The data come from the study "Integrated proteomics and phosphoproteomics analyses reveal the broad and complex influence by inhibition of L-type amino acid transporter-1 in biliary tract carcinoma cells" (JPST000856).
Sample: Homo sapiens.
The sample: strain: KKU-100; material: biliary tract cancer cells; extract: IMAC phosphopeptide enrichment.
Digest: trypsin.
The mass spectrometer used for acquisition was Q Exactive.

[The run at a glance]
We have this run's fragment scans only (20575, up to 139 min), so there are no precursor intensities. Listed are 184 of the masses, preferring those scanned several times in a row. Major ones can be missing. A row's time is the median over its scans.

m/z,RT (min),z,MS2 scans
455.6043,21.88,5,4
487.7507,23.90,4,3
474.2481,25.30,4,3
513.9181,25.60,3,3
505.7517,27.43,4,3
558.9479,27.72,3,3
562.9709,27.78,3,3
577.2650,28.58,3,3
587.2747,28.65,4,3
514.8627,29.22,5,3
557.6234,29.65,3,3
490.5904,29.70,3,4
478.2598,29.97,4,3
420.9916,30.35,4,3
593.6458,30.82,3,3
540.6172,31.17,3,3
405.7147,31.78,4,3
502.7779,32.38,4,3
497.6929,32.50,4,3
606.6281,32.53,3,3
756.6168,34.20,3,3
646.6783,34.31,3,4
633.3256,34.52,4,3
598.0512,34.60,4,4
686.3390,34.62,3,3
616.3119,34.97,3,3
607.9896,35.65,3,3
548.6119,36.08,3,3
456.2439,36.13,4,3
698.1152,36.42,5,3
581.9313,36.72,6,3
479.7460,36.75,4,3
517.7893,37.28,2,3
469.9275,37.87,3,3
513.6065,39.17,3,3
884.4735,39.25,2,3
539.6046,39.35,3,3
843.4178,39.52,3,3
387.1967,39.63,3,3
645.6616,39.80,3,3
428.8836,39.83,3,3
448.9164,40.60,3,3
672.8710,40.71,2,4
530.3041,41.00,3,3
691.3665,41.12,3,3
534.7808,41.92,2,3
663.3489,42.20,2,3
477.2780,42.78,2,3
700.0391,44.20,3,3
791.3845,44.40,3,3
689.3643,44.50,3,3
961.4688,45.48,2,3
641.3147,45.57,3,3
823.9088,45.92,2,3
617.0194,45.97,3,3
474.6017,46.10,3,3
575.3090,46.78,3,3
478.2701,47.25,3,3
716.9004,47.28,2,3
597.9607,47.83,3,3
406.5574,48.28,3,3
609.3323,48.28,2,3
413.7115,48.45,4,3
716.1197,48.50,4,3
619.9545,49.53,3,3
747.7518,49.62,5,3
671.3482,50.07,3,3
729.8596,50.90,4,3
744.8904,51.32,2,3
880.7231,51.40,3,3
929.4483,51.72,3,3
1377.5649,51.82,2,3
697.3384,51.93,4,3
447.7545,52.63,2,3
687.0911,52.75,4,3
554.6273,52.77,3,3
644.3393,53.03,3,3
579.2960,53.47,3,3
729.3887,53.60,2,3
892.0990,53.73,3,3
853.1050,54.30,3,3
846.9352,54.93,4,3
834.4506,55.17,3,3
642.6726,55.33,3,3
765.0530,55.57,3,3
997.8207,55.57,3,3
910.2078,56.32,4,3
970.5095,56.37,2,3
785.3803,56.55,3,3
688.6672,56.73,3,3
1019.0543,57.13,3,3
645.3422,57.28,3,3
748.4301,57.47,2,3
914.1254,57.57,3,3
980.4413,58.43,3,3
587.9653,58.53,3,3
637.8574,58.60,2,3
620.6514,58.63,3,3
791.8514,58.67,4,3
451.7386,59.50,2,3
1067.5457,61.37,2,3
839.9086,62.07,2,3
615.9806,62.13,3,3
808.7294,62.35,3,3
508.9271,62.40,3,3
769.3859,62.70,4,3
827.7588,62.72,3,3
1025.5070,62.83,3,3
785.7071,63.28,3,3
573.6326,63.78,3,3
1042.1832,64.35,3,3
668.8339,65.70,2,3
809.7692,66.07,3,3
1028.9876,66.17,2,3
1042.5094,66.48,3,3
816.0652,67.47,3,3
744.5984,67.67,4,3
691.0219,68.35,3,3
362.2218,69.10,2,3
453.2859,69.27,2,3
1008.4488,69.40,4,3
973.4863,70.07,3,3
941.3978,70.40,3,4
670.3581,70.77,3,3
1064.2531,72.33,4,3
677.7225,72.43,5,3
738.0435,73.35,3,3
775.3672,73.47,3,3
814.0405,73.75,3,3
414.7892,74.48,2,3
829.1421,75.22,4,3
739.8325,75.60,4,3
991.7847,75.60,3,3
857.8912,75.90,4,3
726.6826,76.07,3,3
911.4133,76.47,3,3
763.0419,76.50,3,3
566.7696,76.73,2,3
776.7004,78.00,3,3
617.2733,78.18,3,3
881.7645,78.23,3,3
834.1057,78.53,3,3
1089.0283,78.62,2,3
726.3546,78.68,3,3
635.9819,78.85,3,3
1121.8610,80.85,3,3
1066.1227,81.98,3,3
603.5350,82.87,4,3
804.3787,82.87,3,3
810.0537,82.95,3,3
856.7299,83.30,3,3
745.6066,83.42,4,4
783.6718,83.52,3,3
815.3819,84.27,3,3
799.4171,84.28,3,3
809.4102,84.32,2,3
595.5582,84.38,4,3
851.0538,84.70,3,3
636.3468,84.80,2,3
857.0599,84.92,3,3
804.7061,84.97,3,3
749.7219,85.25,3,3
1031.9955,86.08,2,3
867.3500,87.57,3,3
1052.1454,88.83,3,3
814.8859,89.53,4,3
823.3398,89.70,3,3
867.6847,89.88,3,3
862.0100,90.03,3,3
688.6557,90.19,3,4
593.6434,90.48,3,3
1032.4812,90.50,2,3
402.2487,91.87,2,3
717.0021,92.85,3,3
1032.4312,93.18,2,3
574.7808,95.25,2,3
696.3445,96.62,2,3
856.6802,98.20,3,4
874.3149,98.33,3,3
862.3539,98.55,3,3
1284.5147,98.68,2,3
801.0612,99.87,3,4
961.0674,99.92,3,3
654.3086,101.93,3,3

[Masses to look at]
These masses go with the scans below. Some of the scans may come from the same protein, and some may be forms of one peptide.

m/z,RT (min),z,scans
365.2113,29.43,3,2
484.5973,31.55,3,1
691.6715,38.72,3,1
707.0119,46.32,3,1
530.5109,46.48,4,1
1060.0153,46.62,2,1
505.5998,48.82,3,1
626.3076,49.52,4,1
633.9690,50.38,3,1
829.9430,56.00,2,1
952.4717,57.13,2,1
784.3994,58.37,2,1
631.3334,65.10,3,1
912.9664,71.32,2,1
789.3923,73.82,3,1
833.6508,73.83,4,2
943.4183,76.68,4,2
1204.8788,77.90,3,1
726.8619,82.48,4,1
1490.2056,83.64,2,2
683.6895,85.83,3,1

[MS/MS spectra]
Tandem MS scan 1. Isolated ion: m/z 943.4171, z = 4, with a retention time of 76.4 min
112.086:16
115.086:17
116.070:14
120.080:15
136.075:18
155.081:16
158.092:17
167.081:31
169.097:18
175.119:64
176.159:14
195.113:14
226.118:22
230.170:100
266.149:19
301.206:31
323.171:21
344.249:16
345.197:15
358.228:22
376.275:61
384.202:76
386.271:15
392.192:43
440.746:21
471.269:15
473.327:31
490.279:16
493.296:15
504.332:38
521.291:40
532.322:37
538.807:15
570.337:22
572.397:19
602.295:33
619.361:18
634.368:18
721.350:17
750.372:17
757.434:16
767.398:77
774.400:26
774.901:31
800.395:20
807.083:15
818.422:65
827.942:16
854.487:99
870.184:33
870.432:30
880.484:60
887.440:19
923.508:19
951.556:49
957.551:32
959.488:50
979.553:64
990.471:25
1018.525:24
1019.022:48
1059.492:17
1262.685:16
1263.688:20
Interpreted peaks:
ion	m/z
y(1) +R	175.119
y(5)	471.269
y(6) +V	570.337
y(9) +PYE	959.488
y(14)++	774.400
b(1) +[+229.1629]-A	301.206
b(2) +G	358.228
b(3) +Y	521.291
b(4) +L	634.368
y(1)-NH3	158.092
y(20)-H3PO4++	1018.525
b(6)-H3PO4	818.422
b(8)-H3PO4	990.471
a(3)	493.296
internal-PAG	226.118
internal-PAGP	323.171
imm. R-NH3	112.086
imm. F	120.080
imm. Y	136.075
cleaved tag	230.170
y(14)++ iso1	774.901
y(20)-H3PO4++ iso1	1019.022
Putative peptide: [+229.1629]-AGYLS[+79.9663]DGDS[+79.9663]PERPAGPPS[+79.9663]PTSFRPYEVGPAAR (very likely, 85%)
Protein: Rho GTPase-activating protein SYDE1 (SYDE1, Q6ZW31)

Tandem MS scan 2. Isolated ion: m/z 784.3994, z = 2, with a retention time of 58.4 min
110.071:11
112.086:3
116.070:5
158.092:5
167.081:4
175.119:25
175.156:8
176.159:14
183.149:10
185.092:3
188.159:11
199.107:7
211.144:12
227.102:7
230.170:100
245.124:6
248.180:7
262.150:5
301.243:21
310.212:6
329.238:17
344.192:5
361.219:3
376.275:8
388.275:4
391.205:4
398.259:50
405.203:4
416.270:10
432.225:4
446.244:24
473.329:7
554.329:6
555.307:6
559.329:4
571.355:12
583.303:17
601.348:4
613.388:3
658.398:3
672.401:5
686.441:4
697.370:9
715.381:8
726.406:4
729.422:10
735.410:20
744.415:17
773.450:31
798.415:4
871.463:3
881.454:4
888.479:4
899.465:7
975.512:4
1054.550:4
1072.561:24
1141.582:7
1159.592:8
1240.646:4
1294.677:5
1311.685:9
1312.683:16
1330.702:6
Interpreted peaks:
ion	m/z
y(1) +R	175.119
y(2) +S	262.150
y(3) +V	361.219
y(5) +PL	571.355
y(6) +T	672.401
y(7) +T	773.450
y(8) +D	888.479
y(9) +S	975.512
y(10) +P	1072.561
b(1) +[+229.1629]-V	329.238
y(1)-NH3	158.092
y(2)-NH3	245.124
y(3)-NH3	344.192
y(5)-NH3	554.329
y(10)-H2O	1054.550
y(11)-H3PO4	1141.582
b(2)-H3PO4	398.259
b(5)-H3PO4	697.370
b(6)-H3PO4	798.415
b(7)-H3PO4	899.465
a(1)	301.243
prec-H3PO4++	735.410
internal-PS-H2O	167.081
internal-PL-CO	183.149
internal-PS	185.092
internal-TP	199.107
internal-PL	211.144
internal-PLV	310.212
imm. R-NH3	112.086
cleaved tag	230.170
Putative peptide: [+229.1629]-VS[+79.9663]PSDTTPLVSR (near certain, 99%)
Protein: Chromodomain-helicase-DNA-binding protein 8 (CHD8, Q9HCK8)

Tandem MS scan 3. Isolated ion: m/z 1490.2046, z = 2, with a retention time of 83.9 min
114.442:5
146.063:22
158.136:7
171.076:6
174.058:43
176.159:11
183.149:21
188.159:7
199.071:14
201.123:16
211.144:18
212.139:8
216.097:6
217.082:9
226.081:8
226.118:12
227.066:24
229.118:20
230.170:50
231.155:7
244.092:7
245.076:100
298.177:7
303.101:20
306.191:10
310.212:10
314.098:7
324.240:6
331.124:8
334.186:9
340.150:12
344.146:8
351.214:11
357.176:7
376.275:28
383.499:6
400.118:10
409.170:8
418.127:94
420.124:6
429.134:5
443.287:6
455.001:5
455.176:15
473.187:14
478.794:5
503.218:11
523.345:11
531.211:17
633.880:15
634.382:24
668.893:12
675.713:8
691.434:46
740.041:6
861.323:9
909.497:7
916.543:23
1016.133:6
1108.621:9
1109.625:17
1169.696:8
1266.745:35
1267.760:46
Interpreted peaks:
ion	m/z
y(1) +K[+229.1629]	376.275
y(2) +F	523.345
y(4) +PA	691.434
y(6) +PQ	916.543
y(8) +PR	1169.696
y(9) +P	1266.745
b(1) +[+42.0106]-M	174.058
b(2) +E	303.101
b(3) +D	418.127
b(4) +L	531.211
b(7) +DQS	861.323
b(3)-H2O	400.118
a(1)	146.063
a(4)	503.218
internal-SPL	298.177
internal-PLV	310.212
internal-DQS	331.124
internal-DLD	344.146
internal-PPR	351.214
internal-LDQ	357.176
internal-EDLD	473.187
cleaved tag	230.170
y(9) iso1	1267.760
Putative peptide: [+42.0106]-MEDLDQSPLVSSSDS[+79.9663]PPRPQPAFK[+229.1629] (likely, 70%) / [+42.0106]-MEDLDQSPLVSSS[+79.9663]DSPPRPQPAFK[+229.1629] (long shot, 10%) / [+42.0106]-MEDLDQSPLVSS[+79.9663]SDSPPRPQPAFK[+229.1629] (long shot, 5%)
Protein: Reticulon-4 (RTN4, Q9NQC3)

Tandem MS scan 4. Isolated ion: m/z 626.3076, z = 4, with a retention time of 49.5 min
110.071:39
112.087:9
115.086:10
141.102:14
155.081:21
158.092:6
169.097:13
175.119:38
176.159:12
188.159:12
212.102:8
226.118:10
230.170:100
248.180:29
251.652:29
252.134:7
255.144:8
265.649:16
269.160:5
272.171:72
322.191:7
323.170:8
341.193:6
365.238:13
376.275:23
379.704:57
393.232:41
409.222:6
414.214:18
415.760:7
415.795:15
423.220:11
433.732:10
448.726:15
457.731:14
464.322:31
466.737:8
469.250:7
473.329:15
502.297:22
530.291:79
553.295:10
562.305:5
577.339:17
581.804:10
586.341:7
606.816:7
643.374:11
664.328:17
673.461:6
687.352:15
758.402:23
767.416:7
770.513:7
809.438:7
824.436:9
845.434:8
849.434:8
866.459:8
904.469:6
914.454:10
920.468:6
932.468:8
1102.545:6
Interpreted peaks:
ion	m/z
y(1) +R	175.119
y(2) +P	272.171
b(1) +[+229.1629]-Y	393.232
b(2) +H	530.291
b(2)++	265.649
b(3) +L	643.374
b(3)++	322.191
b(4) +D	758.402
b(4)++	379.704
b(5) +S	845.434
b(5)++	423.220
b(6) +S	932.468
b(6)++	466.737
y(1)-NH3	158.092
y(2)-NH3	255.144
y(3)-H3PO4	341.193
y(8)-H3PO4	809.438
y(9)-H3PO4	866.459
y(9)-H3PO4++	433.732
y(10)-H3PO4++	469.250
y(12)-H3PO4++	553.295
y(13)-H3PO4++	581.804
y(16)-H3PO4++	687.352
b(5)-H2O++	414.214
b(6)-H2O	914.454
b(6)-H2O++	457.731
a(1)	365.238
a(2)	502.297
a(6)	904.469
internal-PA-CO	141.102
internal-GP	155.081
internal-PA	169.097
internal-GGP	212.102
internal-GPA	226.118
internal-PGP	252.134
internal-PGPA	323.170
imm. H	110.071
imm. R-NH3	112.087
cleaved tag	230.170
Putative peptide: [+229.1629]-YHLDSSVGGPGPAAGPGGTRS[+79.9663]PR (near certain, 98%)
Protein: Rho GTPase-activating protein SYDE1 (SYDE1, Q6ZW31)

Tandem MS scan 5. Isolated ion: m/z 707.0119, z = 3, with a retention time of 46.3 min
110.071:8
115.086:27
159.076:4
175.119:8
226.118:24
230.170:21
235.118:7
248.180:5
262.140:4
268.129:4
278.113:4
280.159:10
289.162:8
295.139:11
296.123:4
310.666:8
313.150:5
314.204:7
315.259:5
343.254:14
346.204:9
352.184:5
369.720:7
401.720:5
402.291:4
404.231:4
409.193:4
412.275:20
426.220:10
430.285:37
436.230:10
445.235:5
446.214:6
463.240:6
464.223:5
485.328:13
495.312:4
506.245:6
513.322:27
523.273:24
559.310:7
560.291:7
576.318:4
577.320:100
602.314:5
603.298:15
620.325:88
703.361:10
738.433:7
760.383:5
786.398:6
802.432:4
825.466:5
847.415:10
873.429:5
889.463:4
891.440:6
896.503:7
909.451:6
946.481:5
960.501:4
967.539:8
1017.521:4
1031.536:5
Interpreted peaks:
ion	m/z
y(1) +R	175.119
y(2) +N	289.162
y(3) +H	426.220
y(4) +P	523.273
y(4)++	262.140
y(5) +P	620.325
y(5)++	310.666
b(1) +[+229.1629]-L	343.254
b(2) +S	430.285
b(3) +M[+15.9949]	577.320
b(5) +PQ	802.432
b(6) +S	889.463
b(7) +A	960.501
b(8) +A	1031.536
y(3)-NH3	409.193
y(4)-NH3	506.245
y(5)-NH3	603.298
y(6)-H3PO4	703.361
y(6)-H3PO4++	352.184
y(8)-H3PO4	891.440
b(2)-H2O	412.275
b(3)-CH4SO	513.322
b(3)-H2O	559.310
b(5)-CH4SO	738.433
b(6)-CH4SO	825.466
b(7)-CH4SO	896.503
b(8)-CH4SO	967.539
a(1)	315.259
a(2)	402.291
internal-SA	159.076
internal-PQ	226.118
internal-PH	235.118
internal-PQS-H2O	295.139
internal-PQS	313.150
internal-PPHN	446.214
imm. H	110.071
cleaved tag	230.170
Putative peptide: [+229.1629]-LSM[+15.9949]PQSAAVSTT[+79.9663]PPHNR (near certain, 98%)
Protein: Ral GTPase-activating protein subunit beta (RALGAPB, Q86X10)

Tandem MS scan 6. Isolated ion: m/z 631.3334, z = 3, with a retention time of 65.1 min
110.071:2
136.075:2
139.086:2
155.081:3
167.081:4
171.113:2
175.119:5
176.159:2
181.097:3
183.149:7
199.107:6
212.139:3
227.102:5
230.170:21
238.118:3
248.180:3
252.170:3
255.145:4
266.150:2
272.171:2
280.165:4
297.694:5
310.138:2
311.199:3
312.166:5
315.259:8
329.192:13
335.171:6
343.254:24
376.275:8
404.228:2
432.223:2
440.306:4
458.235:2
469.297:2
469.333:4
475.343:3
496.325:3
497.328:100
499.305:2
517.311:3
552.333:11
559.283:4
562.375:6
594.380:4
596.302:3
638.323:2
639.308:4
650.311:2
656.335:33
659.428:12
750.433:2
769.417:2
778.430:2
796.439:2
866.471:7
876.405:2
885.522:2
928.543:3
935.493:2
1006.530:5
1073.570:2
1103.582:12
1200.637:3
Interpreted peaks:
ion	m/z
y(1) +R	175.119
y(2) +P	272.171
y(3) +G	329.192
y(4) +E	458.235
y(5) +T	559.283
y(6) +P	656.335
y(7) +I	769.417
y(8) +P	866.471
b(1) +[+229.1629]-L	343.254
b(2) +P	440.306
b(3) +G	497.328
b(4) +P	594.380
y(2)-NH3	255.145
y(3)-NH3	312.166
y(6)-H2O	638.323
y(6)-NH3	639.308
y(9)-H3PO4	935.493
y(10)-H3PO4	1006.530
y(11)-H3PO4	1103.582
y(12)-H3PO4	1200.637
b(8)-H3PO4	928.543
a(1)	315.259
a(3)	469.333
internal-PG	155.081
internal-PT-CO	171.113
internal-PT-H2O	181.097
internal-PT	199.107
internal-PPA	266.150
cleaved tag	230.170
Putative peptide: [+229.1629]-LPGPPPAS[+79.9663]PIPTEGPR (near certain, 99%)
Protein: Pecanex-like protein 3 (PCNX3, Q9H6A9)

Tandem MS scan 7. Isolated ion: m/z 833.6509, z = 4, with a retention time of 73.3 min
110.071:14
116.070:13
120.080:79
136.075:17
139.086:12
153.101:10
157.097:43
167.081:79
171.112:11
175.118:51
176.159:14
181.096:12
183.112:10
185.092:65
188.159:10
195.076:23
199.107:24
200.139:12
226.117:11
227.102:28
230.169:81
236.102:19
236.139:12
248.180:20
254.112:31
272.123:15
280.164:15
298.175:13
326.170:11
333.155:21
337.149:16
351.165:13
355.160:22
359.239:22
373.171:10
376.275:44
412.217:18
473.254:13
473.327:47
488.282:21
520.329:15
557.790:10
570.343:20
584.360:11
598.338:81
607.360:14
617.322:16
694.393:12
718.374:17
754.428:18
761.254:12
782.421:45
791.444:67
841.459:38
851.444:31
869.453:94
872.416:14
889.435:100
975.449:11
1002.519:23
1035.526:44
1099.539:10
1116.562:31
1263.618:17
Interpreted peaks: nothing assigned
Putative peptide: no reliable match

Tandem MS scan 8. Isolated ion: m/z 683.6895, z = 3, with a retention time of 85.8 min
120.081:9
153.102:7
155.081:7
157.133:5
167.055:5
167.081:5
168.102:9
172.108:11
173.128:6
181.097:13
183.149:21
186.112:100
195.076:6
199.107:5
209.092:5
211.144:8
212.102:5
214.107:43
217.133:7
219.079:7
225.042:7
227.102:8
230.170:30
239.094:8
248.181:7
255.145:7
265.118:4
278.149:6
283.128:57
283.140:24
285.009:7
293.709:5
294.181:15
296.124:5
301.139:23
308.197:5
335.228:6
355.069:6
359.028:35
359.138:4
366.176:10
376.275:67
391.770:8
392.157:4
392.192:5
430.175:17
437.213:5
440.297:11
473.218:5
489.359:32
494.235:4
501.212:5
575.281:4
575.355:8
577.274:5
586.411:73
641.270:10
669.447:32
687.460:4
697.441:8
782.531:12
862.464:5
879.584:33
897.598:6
Interpreted peaks: nothing assigned
Putative peptide: no confident match

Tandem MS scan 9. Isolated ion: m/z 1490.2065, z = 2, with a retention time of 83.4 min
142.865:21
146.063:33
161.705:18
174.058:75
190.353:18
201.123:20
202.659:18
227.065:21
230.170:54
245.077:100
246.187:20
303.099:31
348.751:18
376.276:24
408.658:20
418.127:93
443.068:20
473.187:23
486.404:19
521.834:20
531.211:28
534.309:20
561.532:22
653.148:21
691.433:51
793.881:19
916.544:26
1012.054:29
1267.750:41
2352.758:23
Interpreted peaks:
ion	m/z
y(1) +K[+229.1629]	376.276
y(4) +PAF	691.433
y(6) +PQ	916.544
b(1) +[+42.0106]-M	174.058
b(2) +E	303.099
b(3) +D	418.127
b(4) +L	531.211
a(1)	146.063
internal-EDLD	473.187
cleaved tag	230.170
Putative peptide: [+42.0106]-MEDLDQSPLVSSSDS[+79.9663]PPRPQPAFK[+229.1629] (long shot, 30%) / [+42.0106]-MEDLDQS[+79.9663]PLVSSSDSPPRPQPAFK[+229.1629] (long shot, 20%) / [+42.0106]-MEDLDQSPLVSSS[+79.9663]DSPPRPQPAFK[+229.1629] (long shot, 20%) / [+42.0106]-MEDLDQSPLVSS[+79.9663]SDSPPRPQPAFK[+229.1629] (long shot, 10%)
Protein: Reticulon-4 (RTN4, Q9NQC3), if the peptide is right

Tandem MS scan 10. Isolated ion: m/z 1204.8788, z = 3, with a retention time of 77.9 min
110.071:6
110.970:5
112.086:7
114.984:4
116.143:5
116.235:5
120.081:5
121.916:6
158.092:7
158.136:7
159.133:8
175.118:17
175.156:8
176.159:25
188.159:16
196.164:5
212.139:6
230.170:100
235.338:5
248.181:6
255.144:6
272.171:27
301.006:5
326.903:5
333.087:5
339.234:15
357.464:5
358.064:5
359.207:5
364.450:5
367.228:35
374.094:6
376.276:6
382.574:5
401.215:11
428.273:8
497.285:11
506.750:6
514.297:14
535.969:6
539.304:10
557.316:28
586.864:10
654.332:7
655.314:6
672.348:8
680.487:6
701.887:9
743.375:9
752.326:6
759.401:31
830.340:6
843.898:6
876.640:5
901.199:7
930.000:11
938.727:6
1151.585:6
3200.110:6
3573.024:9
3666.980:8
Interpreted peaks:
ion	m/z
y(1) +R	175.118
y(2) +P	272.171
y(3) +R	428.273
y(4) +E	557.316
y(5) +D	672.348
b(1) +[+229.1629]-H	367.228
b(2) +F	514.297
b(6)++	586.864
b(8)++ +DD	701.887
b(9)++ +D	759.401
b(12)++ +LVE	930.000
y(1)-NH3	158.092
y(2)-NH3	255.144
y(4)-H2O	539.304
y(5)-H2O	654.332
y(5)-NH3	655.314
a(1)	339.234
imm. H	110.071
imm. R-NH3	112.086
imm. F	120.081
cleaved tag	230.170
Putative peptide: [+229.1629]-HFSTLK[+229.1629]DDDLVEFS[+79.9663]DLES[+79.9663]EDDERPR (very likely, 90%)
Protein: Chromodomain-helicase-DNA-binding protein 8 (CHD8, Q9HCK8)

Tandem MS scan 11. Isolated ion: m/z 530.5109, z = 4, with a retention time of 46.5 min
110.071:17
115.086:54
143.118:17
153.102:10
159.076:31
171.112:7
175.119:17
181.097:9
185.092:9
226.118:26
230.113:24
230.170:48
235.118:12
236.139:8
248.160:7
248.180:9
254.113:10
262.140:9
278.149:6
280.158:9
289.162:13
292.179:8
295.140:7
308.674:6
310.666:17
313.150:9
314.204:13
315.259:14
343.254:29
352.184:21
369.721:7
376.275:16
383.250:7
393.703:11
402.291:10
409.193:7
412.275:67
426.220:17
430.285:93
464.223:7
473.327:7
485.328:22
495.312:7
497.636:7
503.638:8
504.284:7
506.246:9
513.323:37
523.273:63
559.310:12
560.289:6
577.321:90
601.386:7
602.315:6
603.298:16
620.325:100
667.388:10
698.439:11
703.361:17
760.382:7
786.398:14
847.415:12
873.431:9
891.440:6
The same neutral mass as scan 5, in a different charge state and at about the same time. Recurring here: that scan's b(3), y(1), y(2), y(3), y(4), y(4)++, y(5) and y(5)++.
Interpreted peaks:
ion	m/z
y(1) +R	175.119
y(2) +N	289.162
y(3) +H	426.220
y(4) +P	523.273
y(4)++	262.140
y(5) +P	620.325
y(5)++	310.666
b(1) +[+229.1629]-L	343.254
b(2) +S	430.285
b(3) +M[+15.9949]	577.321
y(3)-NH3	409.193
y(4)-NH3	506.246
y(5)-NH3	603.298
y(6)-H3PO4	703.361
y(6)-H3PO4++	352.184
y(8)-H3PO4	891.440
b(2)-H2O	412.275
b(3)-CH4SO	513.323
b(3)-H2O	559.310
a(1)	315.259
a(2)	402.291
internal-AV-CO	143.118
internal-SA	159.076
internal-AV	171.112
internal-PQ	226.118
internal-SAA	230.113
internal-PH	235.118
internal-PQS-H2O	295.140
internal-PQS	313.150
imm. H	110.071
cleaved tag	230.170
Putative peptide: [+229.1629]-LSM[+15.9949]PQSAAVSTT[+79.9663]PPHNR (near certain, 98%)
Protein: Ral GTPase-activating protein subunit beta (RALGAPB, Q86X10)

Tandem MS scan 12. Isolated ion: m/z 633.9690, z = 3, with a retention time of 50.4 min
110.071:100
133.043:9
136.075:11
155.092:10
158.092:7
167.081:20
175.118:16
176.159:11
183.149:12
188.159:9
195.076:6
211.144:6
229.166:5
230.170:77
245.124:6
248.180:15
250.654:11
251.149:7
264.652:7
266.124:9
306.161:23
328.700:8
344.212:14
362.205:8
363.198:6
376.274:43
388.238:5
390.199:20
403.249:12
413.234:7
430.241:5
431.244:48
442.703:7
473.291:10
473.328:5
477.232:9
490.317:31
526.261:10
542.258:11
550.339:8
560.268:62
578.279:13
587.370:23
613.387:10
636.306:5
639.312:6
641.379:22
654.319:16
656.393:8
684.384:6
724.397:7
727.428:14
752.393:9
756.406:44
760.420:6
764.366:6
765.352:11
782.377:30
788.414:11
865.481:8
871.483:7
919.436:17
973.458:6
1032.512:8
Interpreted peaks:
ion	m/z
y(1) +R	175.118
y(3) +TS	363.198
y(4) +Y	526.261
y(5) +Q	654.319
y(6) +Q	782.377
y(7) +H	919.436
y(8) +L	1032.512
b(1) +[+229.1629]-C[+57.0215]	390.199
b(2) +S	477.232
y(1)-NH3	158.092
y(2)-NH3	245.124
y(5)-H2O	636.306
y(6)-H2O	764.366
y(6)-NH3	765.352
b(3)-H3PO4	560.268
a(1)	362.205
imm. H	110.071
imm. C(cam)	133.043
imm. Y	136.075
cleaved tag	230.170
Putative peptide: [+229.1629]-C[+57.0215]ST[+79.9663]PLLHQQYTSR (near certain, 98%)
Protein: Chromodomain-helicase-DNA-binding protein 8 (CHD8, Q9HCK8)

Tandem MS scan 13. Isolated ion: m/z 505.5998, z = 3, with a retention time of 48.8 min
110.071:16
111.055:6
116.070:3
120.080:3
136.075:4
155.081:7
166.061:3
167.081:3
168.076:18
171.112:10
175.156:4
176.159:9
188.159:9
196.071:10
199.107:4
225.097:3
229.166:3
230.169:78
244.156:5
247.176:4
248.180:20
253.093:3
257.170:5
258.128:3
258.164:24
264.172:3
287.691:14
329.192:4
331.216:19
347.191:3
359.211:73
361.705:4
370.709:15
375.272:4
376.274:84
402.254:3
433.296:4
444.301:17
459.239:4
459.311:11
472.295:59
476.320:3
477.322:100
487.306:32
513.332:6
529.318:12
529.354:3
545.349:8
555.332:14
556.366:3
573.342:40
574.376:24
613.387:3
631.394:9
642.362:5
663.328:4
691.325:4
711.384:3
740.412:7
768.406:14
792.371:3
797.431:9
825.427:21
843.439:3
Interpreted peaks:
ion	m/z
y(1) +K[+229.1629]	376.274
y(2) +T	477.322
y(3) +P	574.376
y(3)++	287.691
y(4) +G	631.394
b(1) +[+229.1629]-E	359.211
b(2) +L	472.295
b(3) +T	573.342
y(2)-H2O	459.311
y(3)-H2O	556.366
y(4)-H2O	613.387
b(3)-H2O	555.332
b(4)-H2O	642.362
b(7)-H3PO4	843.439
a(1)	331.216
a(2)	444.301
a(3)	545.349
internal-GP	155.081
internal-PT-CO	171.112
internal-PT	199.107
cleaved tag	230.169
Putative peptide: [+229.1629]-ELTSS[+79.9663]GGPTK[+229.1629] (likely, 65%) / [+229.1629]-ELTS[+79.9663]SGGPTK[+229.1629] (long shot, 30%)
Protein: Nucleoporin SEH1 (SEH1L, Q96EE3)

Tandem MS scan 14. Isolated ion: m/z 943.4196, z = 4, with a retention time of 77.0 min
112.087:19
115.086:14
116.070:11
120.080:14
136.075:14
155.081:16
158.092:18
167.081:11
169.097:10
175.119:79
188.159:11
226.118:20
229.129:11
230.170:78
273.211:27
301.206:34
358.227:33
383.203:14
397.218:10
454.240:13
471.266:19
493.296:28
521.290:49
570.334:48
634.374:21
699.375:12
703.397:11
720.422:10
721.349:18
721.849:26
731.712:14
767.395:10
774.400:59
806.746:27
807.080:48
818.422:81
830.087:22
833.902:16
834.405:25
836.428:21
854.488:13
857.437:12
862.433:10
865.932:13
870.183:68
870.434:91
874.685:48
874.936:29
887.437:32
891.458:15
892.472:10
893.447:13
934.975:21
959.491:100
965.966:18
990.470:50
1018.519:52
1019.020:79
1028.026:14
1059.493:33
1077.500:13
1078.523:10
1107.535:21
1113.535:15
Same precursor as scan 1. Recurring here: that scan's b(2), b(3), b(4), y(1), y(5), y(6), y(9) and y(14)++.
Interpreted peaks:
ion	m/z
y(1) +R	175.119
y(5)	471.266
y(6) +V	570.334
y(7) +E	699.375
y(8) +Y	862.433
y(9) +P	959.491
y(14)++	774.400
b(1) +[+229.1629]-A	301.206
b(2) +G	358.227
b(3) +Y	521.290
b(4) +L	634.374
y(1)-NH3	158.092
y(2)-NH3	229.129
y(4)-NH3	397.218
y(5)-NH3	454.240
y(16)-H3PO4++	857.437
y(20)-H3PO4++	1018.519
b(5)-H3PO4	703.397
b(6)-H3PO4	818.422
b(8)-H3PO4	990.470
a(1)	273.211
a(3)	493.296
internal-GP	155.081
internal-PA	169.097
internal-PAG	226.118
internal-PER	383.203
imm. R-NH3	112.087
imm. F	120.080
imm. Y	136.075
cleaved tag	230.170
y(20)-H3PO4++ iso1	1019.020
Putative peptide: [+229.1629]-AGYLS[+79.9663]DGDS[+79.9663]PERPAGPPS[+79.9663]PTSFRPYEVGPAAR (very likely, 95%)
Protein: Rho GTPase-activating protein SYDE1 (SYDE1, Q6ZW31)

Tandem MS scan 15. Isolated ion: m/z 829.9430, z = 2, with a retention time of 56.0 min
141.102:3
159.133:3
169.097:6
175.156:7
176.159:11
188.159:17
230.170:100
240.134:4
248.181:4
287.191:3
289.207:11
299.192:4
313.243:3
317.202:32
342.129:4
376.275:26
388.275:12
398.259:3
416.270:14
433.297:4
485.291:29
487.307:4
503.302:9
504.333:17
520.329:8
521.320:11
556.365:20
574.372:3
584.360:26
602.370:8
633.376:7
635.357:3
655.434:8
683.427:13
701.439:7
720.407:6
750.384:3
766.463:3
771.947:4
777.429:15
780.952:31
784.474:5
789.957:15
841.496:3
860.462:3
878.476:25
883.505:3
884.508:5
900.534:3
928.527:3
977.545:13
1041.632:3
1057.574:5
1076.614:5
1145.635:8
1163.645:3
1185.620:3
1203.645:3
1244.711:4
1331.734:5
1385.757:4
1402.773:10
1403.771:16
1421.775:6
Interpreted peaks:
ion	m/z
y(1) +K[+229.1629]	376.275
y(2) +Q	504.333
y(3) +E	633.376
y(4) +S	720.407
y(5) +G	777.429
y(6) +T	878.476
y(7) +V	977.545
y(8) +V	1076.614
b(1) +[+229.1629]-S	317.202
b(2) +V	416.270
y(2)-NH3	487.307
y(6)-H2O	860.462
y(9)-H3PO4	1145.635
y(10)-H3PO4	1244.711
b(2)-H2O	398.259
b(3)-H3PO4	485.291
b(4)-H3PO4	584.360
b(5)-H3PO4	683.427
b(6)-H3PO4	784.474
b(7)-H3PO4	841.496
b(8)-H3PO4	928.527
b(9)-H3PO4	1057.574
b(10)-H3PO4	1185.620
a(1)	289.207
a(2)	388.275
prec-H3PO4++	780.952
cleaved tag	230.170
Putative peptide: [+229.1629]-SVS[+79.9663]VVTGSEQK[+229.1629] (very likely, 95%)
Protein: Centrosomal protein of 131 kDa (CEP131, Q9UPN4)

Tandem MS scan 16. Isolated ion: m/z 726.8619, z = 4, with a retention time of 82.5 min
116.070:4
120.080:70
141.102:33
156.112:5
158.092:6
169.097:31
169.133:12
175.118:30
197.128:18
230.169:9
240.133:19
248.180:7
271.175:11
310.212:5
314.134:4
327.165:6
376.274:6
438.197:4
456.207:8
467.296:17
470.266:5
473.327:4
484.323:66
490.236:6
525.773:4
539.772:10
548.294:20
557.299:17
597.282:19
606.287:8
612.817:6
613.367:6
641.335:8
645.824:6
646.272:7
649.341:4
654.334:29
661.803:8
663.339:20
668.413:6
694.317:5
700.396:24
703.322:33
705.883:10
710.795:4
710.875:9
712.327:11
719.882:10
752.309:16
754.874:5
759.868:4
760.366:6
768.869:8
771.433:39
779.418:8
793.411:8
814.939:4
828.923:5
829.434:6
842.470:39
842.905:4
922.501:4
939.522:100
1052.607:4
Interpreted peaks:
ion	m/z
y(1) +R	175.118
y(4) +PVI	484.323
y(5) +E	613.367
y(6) +S	700.396
y(7) +A	771.433
y(8) +A	842.470
y(9) +P	939.522
y(9)++	470.266
y(10) +L	1052.607
b(9)++	646.272
b(10)++ +E	710.795
y(1)-NH3	158.092
y(2)-NH3	271.175
y(4)-NH3	467.296
y(9)-NH3	922.501
b(4)-H3PO4	668.413
b(7)-H3PO4++	490.236
b(8)-H3PO4++	539.772
b(9)-H3PO4++	597.282
b(10)-H3PO4++	661.803
b(11)-H3PO4++	712.327
b(11)-H2O++	752.309
b(12)-H3PO4++	768.869
internal-PA-CO	141.102
internal-PA	169.097
internal-PV-CO	169.133
internal-PV	197.128
internal-PAA	240.133
internal-PVI	310.212
internal-SEP	314.134
internal-PAAS	327.165
internal-PAASE	456.207
imm. F	120.080
cleaved tag	230.169
Putative peptide: [+229.1629]-RRGS[+79.9663]S[+79.9663]GSVDETLFALPAASEPVIR (toss-up, 45%) / [+229.1629]-RRGS[+79.9663]SGS[+79.9663]VDETLFALPAASEPVIR (long shot, 30%) / [+229.1629]-RRGSS[+79.9663]GS[+79.9663]VDETLFALPAASEPVIR (long shot, 25%)
Protein: Reticulon-4 (RTN4, Q9NQC3)

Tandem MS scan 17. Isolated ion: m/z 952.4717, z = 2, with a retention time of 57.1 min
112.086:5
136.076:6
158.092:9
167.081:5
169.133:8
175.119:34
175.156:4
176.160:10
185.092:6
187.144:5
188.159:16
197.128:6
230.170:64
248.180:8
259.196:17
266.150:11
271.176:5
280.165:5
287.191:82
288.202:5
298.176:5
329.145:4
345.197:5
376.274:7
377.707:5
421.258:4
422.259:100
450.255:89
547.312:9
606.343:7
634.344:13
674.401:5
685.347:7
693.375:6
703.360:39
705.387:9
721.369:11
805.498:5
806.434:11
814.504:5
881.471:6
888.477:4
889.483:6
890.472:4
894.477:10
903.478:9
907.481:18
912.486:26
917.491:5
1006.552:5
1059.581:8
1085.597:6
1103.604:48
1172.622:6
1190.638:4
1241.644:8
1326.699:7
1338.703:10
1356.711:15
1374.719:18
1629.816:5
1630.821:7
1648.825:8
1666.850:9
Interpreted peaks:
ion	m/z
y(1) +R	175.119
y(2) +L	288.202
y(7)	705.387
y(8) +T	806.434
y(9) +T	907.481
y(10) +V	1006.552
y(11) +P	1103.604
b(1) +[+229.1629]-G	287.191
b(2) +Y	450.255
b(3) +P	547.312
b(4) +S	634.344
y(1)-NH3	158.092
y(2)-NH3	271.176
y(11)-H2O	1085.597
y(14)-H3PO4	1356.711
b(5)-H3PO4	703.360
b(10)-H3PO4	1172.622
a(1)	259.196
a(2)	422.259
a(4)	606.343
prec-H3PO4++	903.478
internal-PS-H2O	167.081
internal-PV-CO	169.133
internal-PS	185.092
internal-PV	197.128
internal-PVT-H2O	280.165
internal-PVT	298.176
imm. R-NH3	112.086
imm. Y	136.076
cleaved tag	230.170
Putative peptide: [+229.1629]-GYPSS[+79.9663]PVTTASGTTLR (likely, 75%) / [+229.1629]-GYPS[+79.9663]SPVTTASGTTLR (long shot, 25%)
Protein: Chromodomain-helicase-DNA-binding protein 8 (CHD8, Q9HCK8)

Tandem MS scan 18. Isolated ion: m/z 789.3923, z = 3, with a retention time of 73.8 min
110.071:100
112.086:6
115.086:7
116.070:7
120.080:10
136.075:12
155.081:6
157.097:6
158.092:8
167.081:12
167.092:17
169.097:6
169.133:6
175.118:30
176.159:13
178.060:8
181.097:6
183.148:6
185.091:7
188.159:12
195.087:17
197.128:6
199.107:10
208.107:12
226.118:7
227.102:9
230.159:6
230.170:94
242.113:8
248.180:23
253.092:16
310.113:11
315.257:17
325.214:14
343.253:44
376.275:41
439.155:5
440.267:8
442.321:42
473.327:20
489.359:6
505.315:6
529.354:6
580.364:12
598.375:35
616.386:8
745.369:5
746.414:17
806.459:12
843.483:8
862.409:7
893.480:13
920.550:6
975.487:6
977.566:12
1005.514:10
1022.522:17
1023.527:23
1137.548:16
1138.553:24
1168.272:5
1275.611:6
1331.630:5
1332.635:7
Interpreted peaks:
ion	m/z
y(1) +R	175.118
y(7)	746.414
y(8) +F	893.480
y(9) +E	1022.522
y(10) +D	1137.548
y(12) +GH	1331.630
b(1) +[+229.1629]-L	343.253
b(2) +V	442.321
b(3) +S	529.354
y(1)-NH3	158.092
b(4)-H3PO4	598.375
a(1)	315.257
internal-GHD	310.113
internal-GHDE	439.155
imm. H	110.071
imm. R-NH3	112.086
imm. F	120.080
cleaved tag	230.170
y(12) iso1	1332.635
Putative peptide: [+229.1629]-LVSS[+79.9663]PELGHDEFSTQALAR (near certain, 98%)
Protein: Spectrin beta chain, non-erythrocytic 2 (SPTBN2, O15020)

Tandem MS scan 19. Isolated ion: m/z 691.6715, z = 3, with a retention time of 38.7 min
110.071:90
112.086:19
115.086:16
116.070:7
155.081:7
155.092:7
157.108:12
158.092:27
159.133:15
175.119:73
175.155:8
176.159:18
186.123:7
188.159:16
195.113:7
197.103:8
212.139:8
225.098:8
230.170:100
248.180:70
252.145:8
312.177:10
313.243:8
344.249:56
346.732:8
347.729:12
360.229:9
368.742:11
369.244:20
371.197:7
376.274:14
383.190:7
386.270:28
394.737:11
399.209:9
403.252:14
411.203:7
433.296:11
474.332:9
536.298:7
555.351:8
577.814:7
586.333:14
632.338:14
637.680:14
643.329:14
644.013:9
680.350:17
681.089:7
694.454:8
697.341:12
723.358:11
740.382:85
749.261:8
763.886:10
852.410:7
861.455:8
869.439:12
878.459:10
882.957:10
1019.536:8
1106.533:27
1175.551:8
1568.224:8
Interpreted peaks:
ion	m/z
y(1) +R	175.119
y(2) +H	312.177
y(3) +S	399.209
y(5) +PF	643.329
y(6) +P	740.382
b(1) +[+229.1629]-R	386.270
b(4)++ +PPR	368.742
y(1)-H2O	157.108
y(1)-NH3	158.092
y(6)-NH3	723.358
y(10)-CH4SO	1106.533
b(4)-NH3++	360.229
b(5)-H3PO4++	403.252
imm. H	110.071
imm. R-NH3	112.086
cleaved tag	230.170
Putative peptide: [+229.1629]-RPPRS[+79.9663]PGM[+15.9949]EPPFSHR (near certain, 99%)
Protein: Telomerase protein component 1 (TEP1, Q99973)

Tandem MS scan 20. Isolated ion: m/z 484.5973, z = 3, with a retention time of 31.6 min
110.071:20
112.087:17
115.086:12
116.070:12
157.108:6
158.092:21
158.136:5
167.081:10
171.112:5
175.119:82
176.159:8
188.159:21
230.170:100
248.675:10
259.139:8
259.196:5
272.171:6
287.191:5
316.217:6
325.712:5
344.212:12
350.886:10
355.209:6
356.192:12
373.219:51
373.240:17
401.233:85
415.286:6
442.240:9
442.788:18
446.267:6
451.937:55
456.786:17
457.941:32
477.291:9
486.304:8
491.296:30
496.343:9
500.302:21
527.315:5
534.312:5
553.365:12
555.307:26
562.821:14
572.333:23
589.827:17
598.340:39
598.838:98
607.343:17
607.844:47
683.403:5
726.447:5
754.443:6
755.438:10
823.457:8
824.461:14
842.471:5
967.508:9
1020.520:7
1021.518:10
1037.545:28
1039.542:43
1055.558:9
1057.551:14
Interpreted peaks:
ion	m/z
y(1) +R	175.119
y(3) +PT	373.219
b(1) +[+229.1629]-G	287.191
b(2) +G	344.212
b(3) +G	401.233
b(5) +PG	555.307
b(6)++ +K[+229.1629]	456.786
y(1)-H2O	157.108
y(1)-NH3	158.092
y(2)-NH3	259.139
y(3)-H2O	355.209
y(3)-NH3	356.192
y(4)-H3PO4	442.240
y(7)-H3PO4++	477.291
y(9)-H3PO4++	534.312
b(7)-H3PO4++	491.296
a(1)	259.196
a(2)	316.217
a(3)	373.240
a(5)	527.315
prec-H3PO4+++	451.937
imm. R-NH3	112.087
cleaved tag	230.170
Putative peptide: [+229.1629]-GGGPGK[+229.1629]S[+79.9663]PTR (near certain, 99%)
Protein: Mitotic-spindle organizing protein 2B (MZT2B, Q6NZ67)

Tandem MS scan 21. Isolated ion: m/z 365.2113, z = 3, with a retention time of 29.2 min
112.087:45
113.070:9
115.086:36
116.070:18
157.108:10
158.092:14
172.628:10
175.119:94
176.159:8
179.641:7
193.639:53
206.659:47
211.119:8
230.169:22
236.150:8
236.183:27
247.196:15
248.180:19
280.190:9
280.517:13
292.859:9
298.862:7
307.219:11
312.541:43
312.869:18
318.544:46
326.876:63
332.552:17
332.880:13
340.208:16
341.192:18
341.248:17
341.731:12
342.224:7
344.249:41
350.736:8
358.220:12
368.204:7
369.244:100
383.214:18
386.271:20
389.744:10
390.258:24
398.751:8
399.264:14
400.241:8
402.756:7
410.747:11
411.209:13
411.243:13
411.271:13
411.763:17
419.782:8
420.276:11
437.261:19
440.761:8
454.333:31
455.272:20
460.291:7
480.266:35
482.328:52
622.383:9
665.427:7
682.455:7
Interpreted peaks: nothing assigned
Putative peptide: unknown

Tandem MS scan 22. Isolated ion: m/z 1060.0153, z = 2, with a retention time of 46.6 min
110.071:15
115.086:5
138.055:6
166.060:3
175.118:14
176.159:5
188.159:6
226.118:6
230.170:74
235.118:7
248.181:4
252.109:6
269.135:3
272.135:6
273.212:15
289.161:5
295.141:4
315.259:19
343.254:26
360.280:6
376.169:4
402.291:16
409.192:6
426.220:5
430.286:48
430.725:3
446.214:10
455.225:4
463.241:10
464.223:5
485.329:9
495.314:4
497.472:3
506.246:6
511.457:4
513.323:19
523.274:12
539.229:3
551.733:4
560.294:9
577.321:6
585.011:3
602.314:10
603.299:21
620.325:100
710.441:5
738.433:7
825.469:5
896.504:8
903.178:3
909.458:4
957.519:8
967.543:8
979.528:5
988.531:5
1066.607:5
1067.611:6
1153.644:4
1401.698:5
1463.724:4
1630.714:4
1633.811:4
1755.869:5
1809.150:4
Same neutral mass as scan 11, in a different charge state and at about the same time. A modification may sit on another residue here, which would move the fragments between the two sites. Shared peaks include scan 11's b(1), b(2), b(3), y(1), y(2), y(3), y(4) and y(5).
Interpreted peaks:
ion	m/z
y(1) +R	175.118
y(2) +N	289.161
y(3) +H	426.220
y(4) +P	523.274
y(5) +P	620.325
y(8) +STT	909.458
y(8)++	455.225
b(1) +[+229.1629]-L	343.254
b(2) +S	430.286
b(3) +M[+15.9949]	577.321
y(2)-NH3	272.135
y(3)-NH3	409.192
y(4)-NH3	506.246
y(5)-NH3	603.299
b(3)-CH4SO	513.323
b(5)-CH4SO	738.433
a(1)	315.259
a(2)	402.291
internal-PQ	226.118
internal-PH	235.118
internal-HN	252.109
internal-PPHN	446.214
imm. H	110.071
cleaved tag	230.170
Putative peptide: [+229.1629]-LSM[+15.9949]PQS[+79.9663]AAVSTTPPHNR (very likely, 85%) / [+229.1629]-LSM[+15.9949]PQSAAVSTT[+79.9663]PPHNR (long shot, 10%)
Protein: Ral GTPase-activating protein subunit beta (RALGAPB, Q86X10)

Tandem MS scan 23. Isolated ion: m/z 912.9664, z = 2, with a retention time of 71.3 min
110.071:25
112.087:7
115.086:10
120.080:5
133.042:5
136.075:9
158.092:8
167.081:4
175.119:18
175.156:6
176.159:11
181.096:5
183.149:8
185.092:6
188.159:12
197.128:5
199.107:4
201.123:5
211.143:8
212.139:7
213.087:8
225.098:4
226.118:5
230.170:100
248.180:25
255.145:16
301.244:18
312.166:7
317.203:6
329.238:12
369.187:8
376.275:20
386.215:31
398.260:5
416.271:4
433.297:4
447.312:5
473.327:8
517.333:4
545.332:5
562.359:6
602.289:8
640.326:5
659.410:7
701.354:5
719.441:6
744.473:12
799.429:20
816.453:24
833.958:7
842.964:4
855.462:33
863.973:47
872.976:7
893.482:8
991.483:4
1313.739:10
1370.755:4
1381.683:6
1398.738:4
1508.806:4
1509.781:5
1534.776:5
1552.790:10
Interpreted peaks:
ion	m/z
y(1) +R	175.119
y(4) +GGP	386.215
y(6) +SE	602.289
y(7) +V	701.354
b(1) +[+229.1629]-V	329.238
y(1)-NH3	158.092
y(2)-NH3	255.145
y(3)-NH3	312.166
y(4)-NH3	369.187
y(9)-H2O	893.482
b(2)-H3PO4	398.260
b(3)-H3PO4	545.332
b(5)-H3PO4	816.453
a(1)	301.244
prec-H3PO4++	863.973
imm. R-NH3	112.087
imm. F	120.080
cleaved tag	230.170
Putative peptide: [+229.1629]-VS[+79.9663]FRDPLVSEGGPR (near certain, 98%)
Protein: Prickle planar cell polarity protein 3 (PRICKLE3, O43900)

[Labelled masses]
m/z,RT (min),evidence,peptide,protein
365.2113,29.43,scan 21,no label,-
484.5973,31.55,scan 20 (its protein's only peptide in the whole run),[+229.1629]-GGGPGK[+229.1629]S[+79.9663]PTR,MZT2B (rests on one peptide)
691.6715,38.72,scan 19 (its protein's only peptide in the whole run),[+229.1629]-RPPRS[+79.9663]PGM[+15.9949]EPPFSHR,TEP1 (rests on one peptide)
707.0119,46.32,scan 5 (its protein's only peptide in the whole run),[+229.1629]-LSM[+15.9949]PQSAAVSTT[+79.9663]PPHNR,RALGAPB (rests on one peptide)
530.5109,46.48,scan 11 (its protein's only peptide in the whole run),[+229.1629]-LSM[+15.9949]PQSAAVSTT[+79.9663]PPHNR,RALGAPB (rests on one peptide)
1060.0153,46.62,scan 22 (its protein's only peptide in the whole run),[+229.1629]-LSM[+15.9949]PQS[+79.9663]AAVSTTPPHNR (site uncertain),RALGAPB (rests on one peptide)
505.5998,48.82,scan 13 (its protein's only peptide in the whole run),[+229.1629]-ELTSS[+79.9663]GGPTK[+229.1629] (site uncertain),SEH1L (rests on one peptide)
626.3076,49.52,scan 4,[+229.1629]-YHLDSSVGGPGPAAGPGGTRS[+79.9663]PR,SYDE1
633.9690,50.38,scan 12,[+229.1629]-C[+57.0215]ST[+79.9663]PLLHQQYTSR,CHD8
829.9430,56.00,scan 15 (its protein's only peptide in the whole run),[+229.1629]-SVS[+79.9663]VVTGSEQK[+229.1629],CEP131 (rests on one peptide)
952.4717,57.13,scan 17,[+229.1629]-GYPSS[+79.9663]PVTTASGTTLR (site uncertain),CHD8
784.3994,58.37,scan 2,[+229.1629]-VS[+79.9663]PSDTTPLVSR,CHD8
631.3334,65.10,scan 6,[+229.1629]-LPGPPPAS[+79.9663]PIPTEGPR,PCNX3
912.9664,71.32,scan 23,[+229.1629]-VS[+79.9663]FRDPLVSEGGPR,PRICKLE3
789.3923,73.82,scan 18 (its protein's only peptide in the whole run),[+229.1629]-LVSS[+79.9663]PELGHDEFSTQALAR,SPTBN2 (rests on one peptide)
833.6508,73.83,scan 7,no label,-
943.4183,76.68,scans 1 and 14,[+229.1629]-AGYLS[+79.9663]DGDS[+79.9663]PERPAGPPS[+79.9663]PTSFRPYEVGPAAR,SYDE1
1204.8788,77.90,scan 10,[+229.1629]-HFSTLK[+229.1629]DDDLVEFS[+79.9663]DLES[+79.9663]EDDERPR,CHD8
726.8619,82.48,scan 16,[+229.1629]-RRGS[+79.9663]S[+79.9663]GSVDETLFALPAASEPVIR (site uncertain),RTN4
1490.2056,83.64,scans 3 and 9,[+42.0106]-MEDLDQSPLVSSSDS[+79.9663]PPRPQPAFK[+229.1629] (site uncertain),RTN4
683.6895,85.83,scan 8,no label,-

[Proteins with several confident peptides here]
- Scans 1, 4 and 14: 2 peptides of Rho GTPase-activating protein SYDE1 (SYDE1, Q6ZW31). These scans cover residues 204-258 of its 735 residues.
- Scans 2, 10, 12 and 17: 4 peptides of Chromodomain-helicase-DNA-binding protein 8 (CHD8, Q9HCK8). These scans cover residues 1407-1431, 1980-1992, 2045-2056 and 2515-2530 of its 2581 residues.
- Scans 3 and 16: 2 peptides of Reticulon-4 (RTN4, Q9NQC3). These scans cover residues 1-24 and 178-201 of its 1192 residues. Scan 9 may belong here too.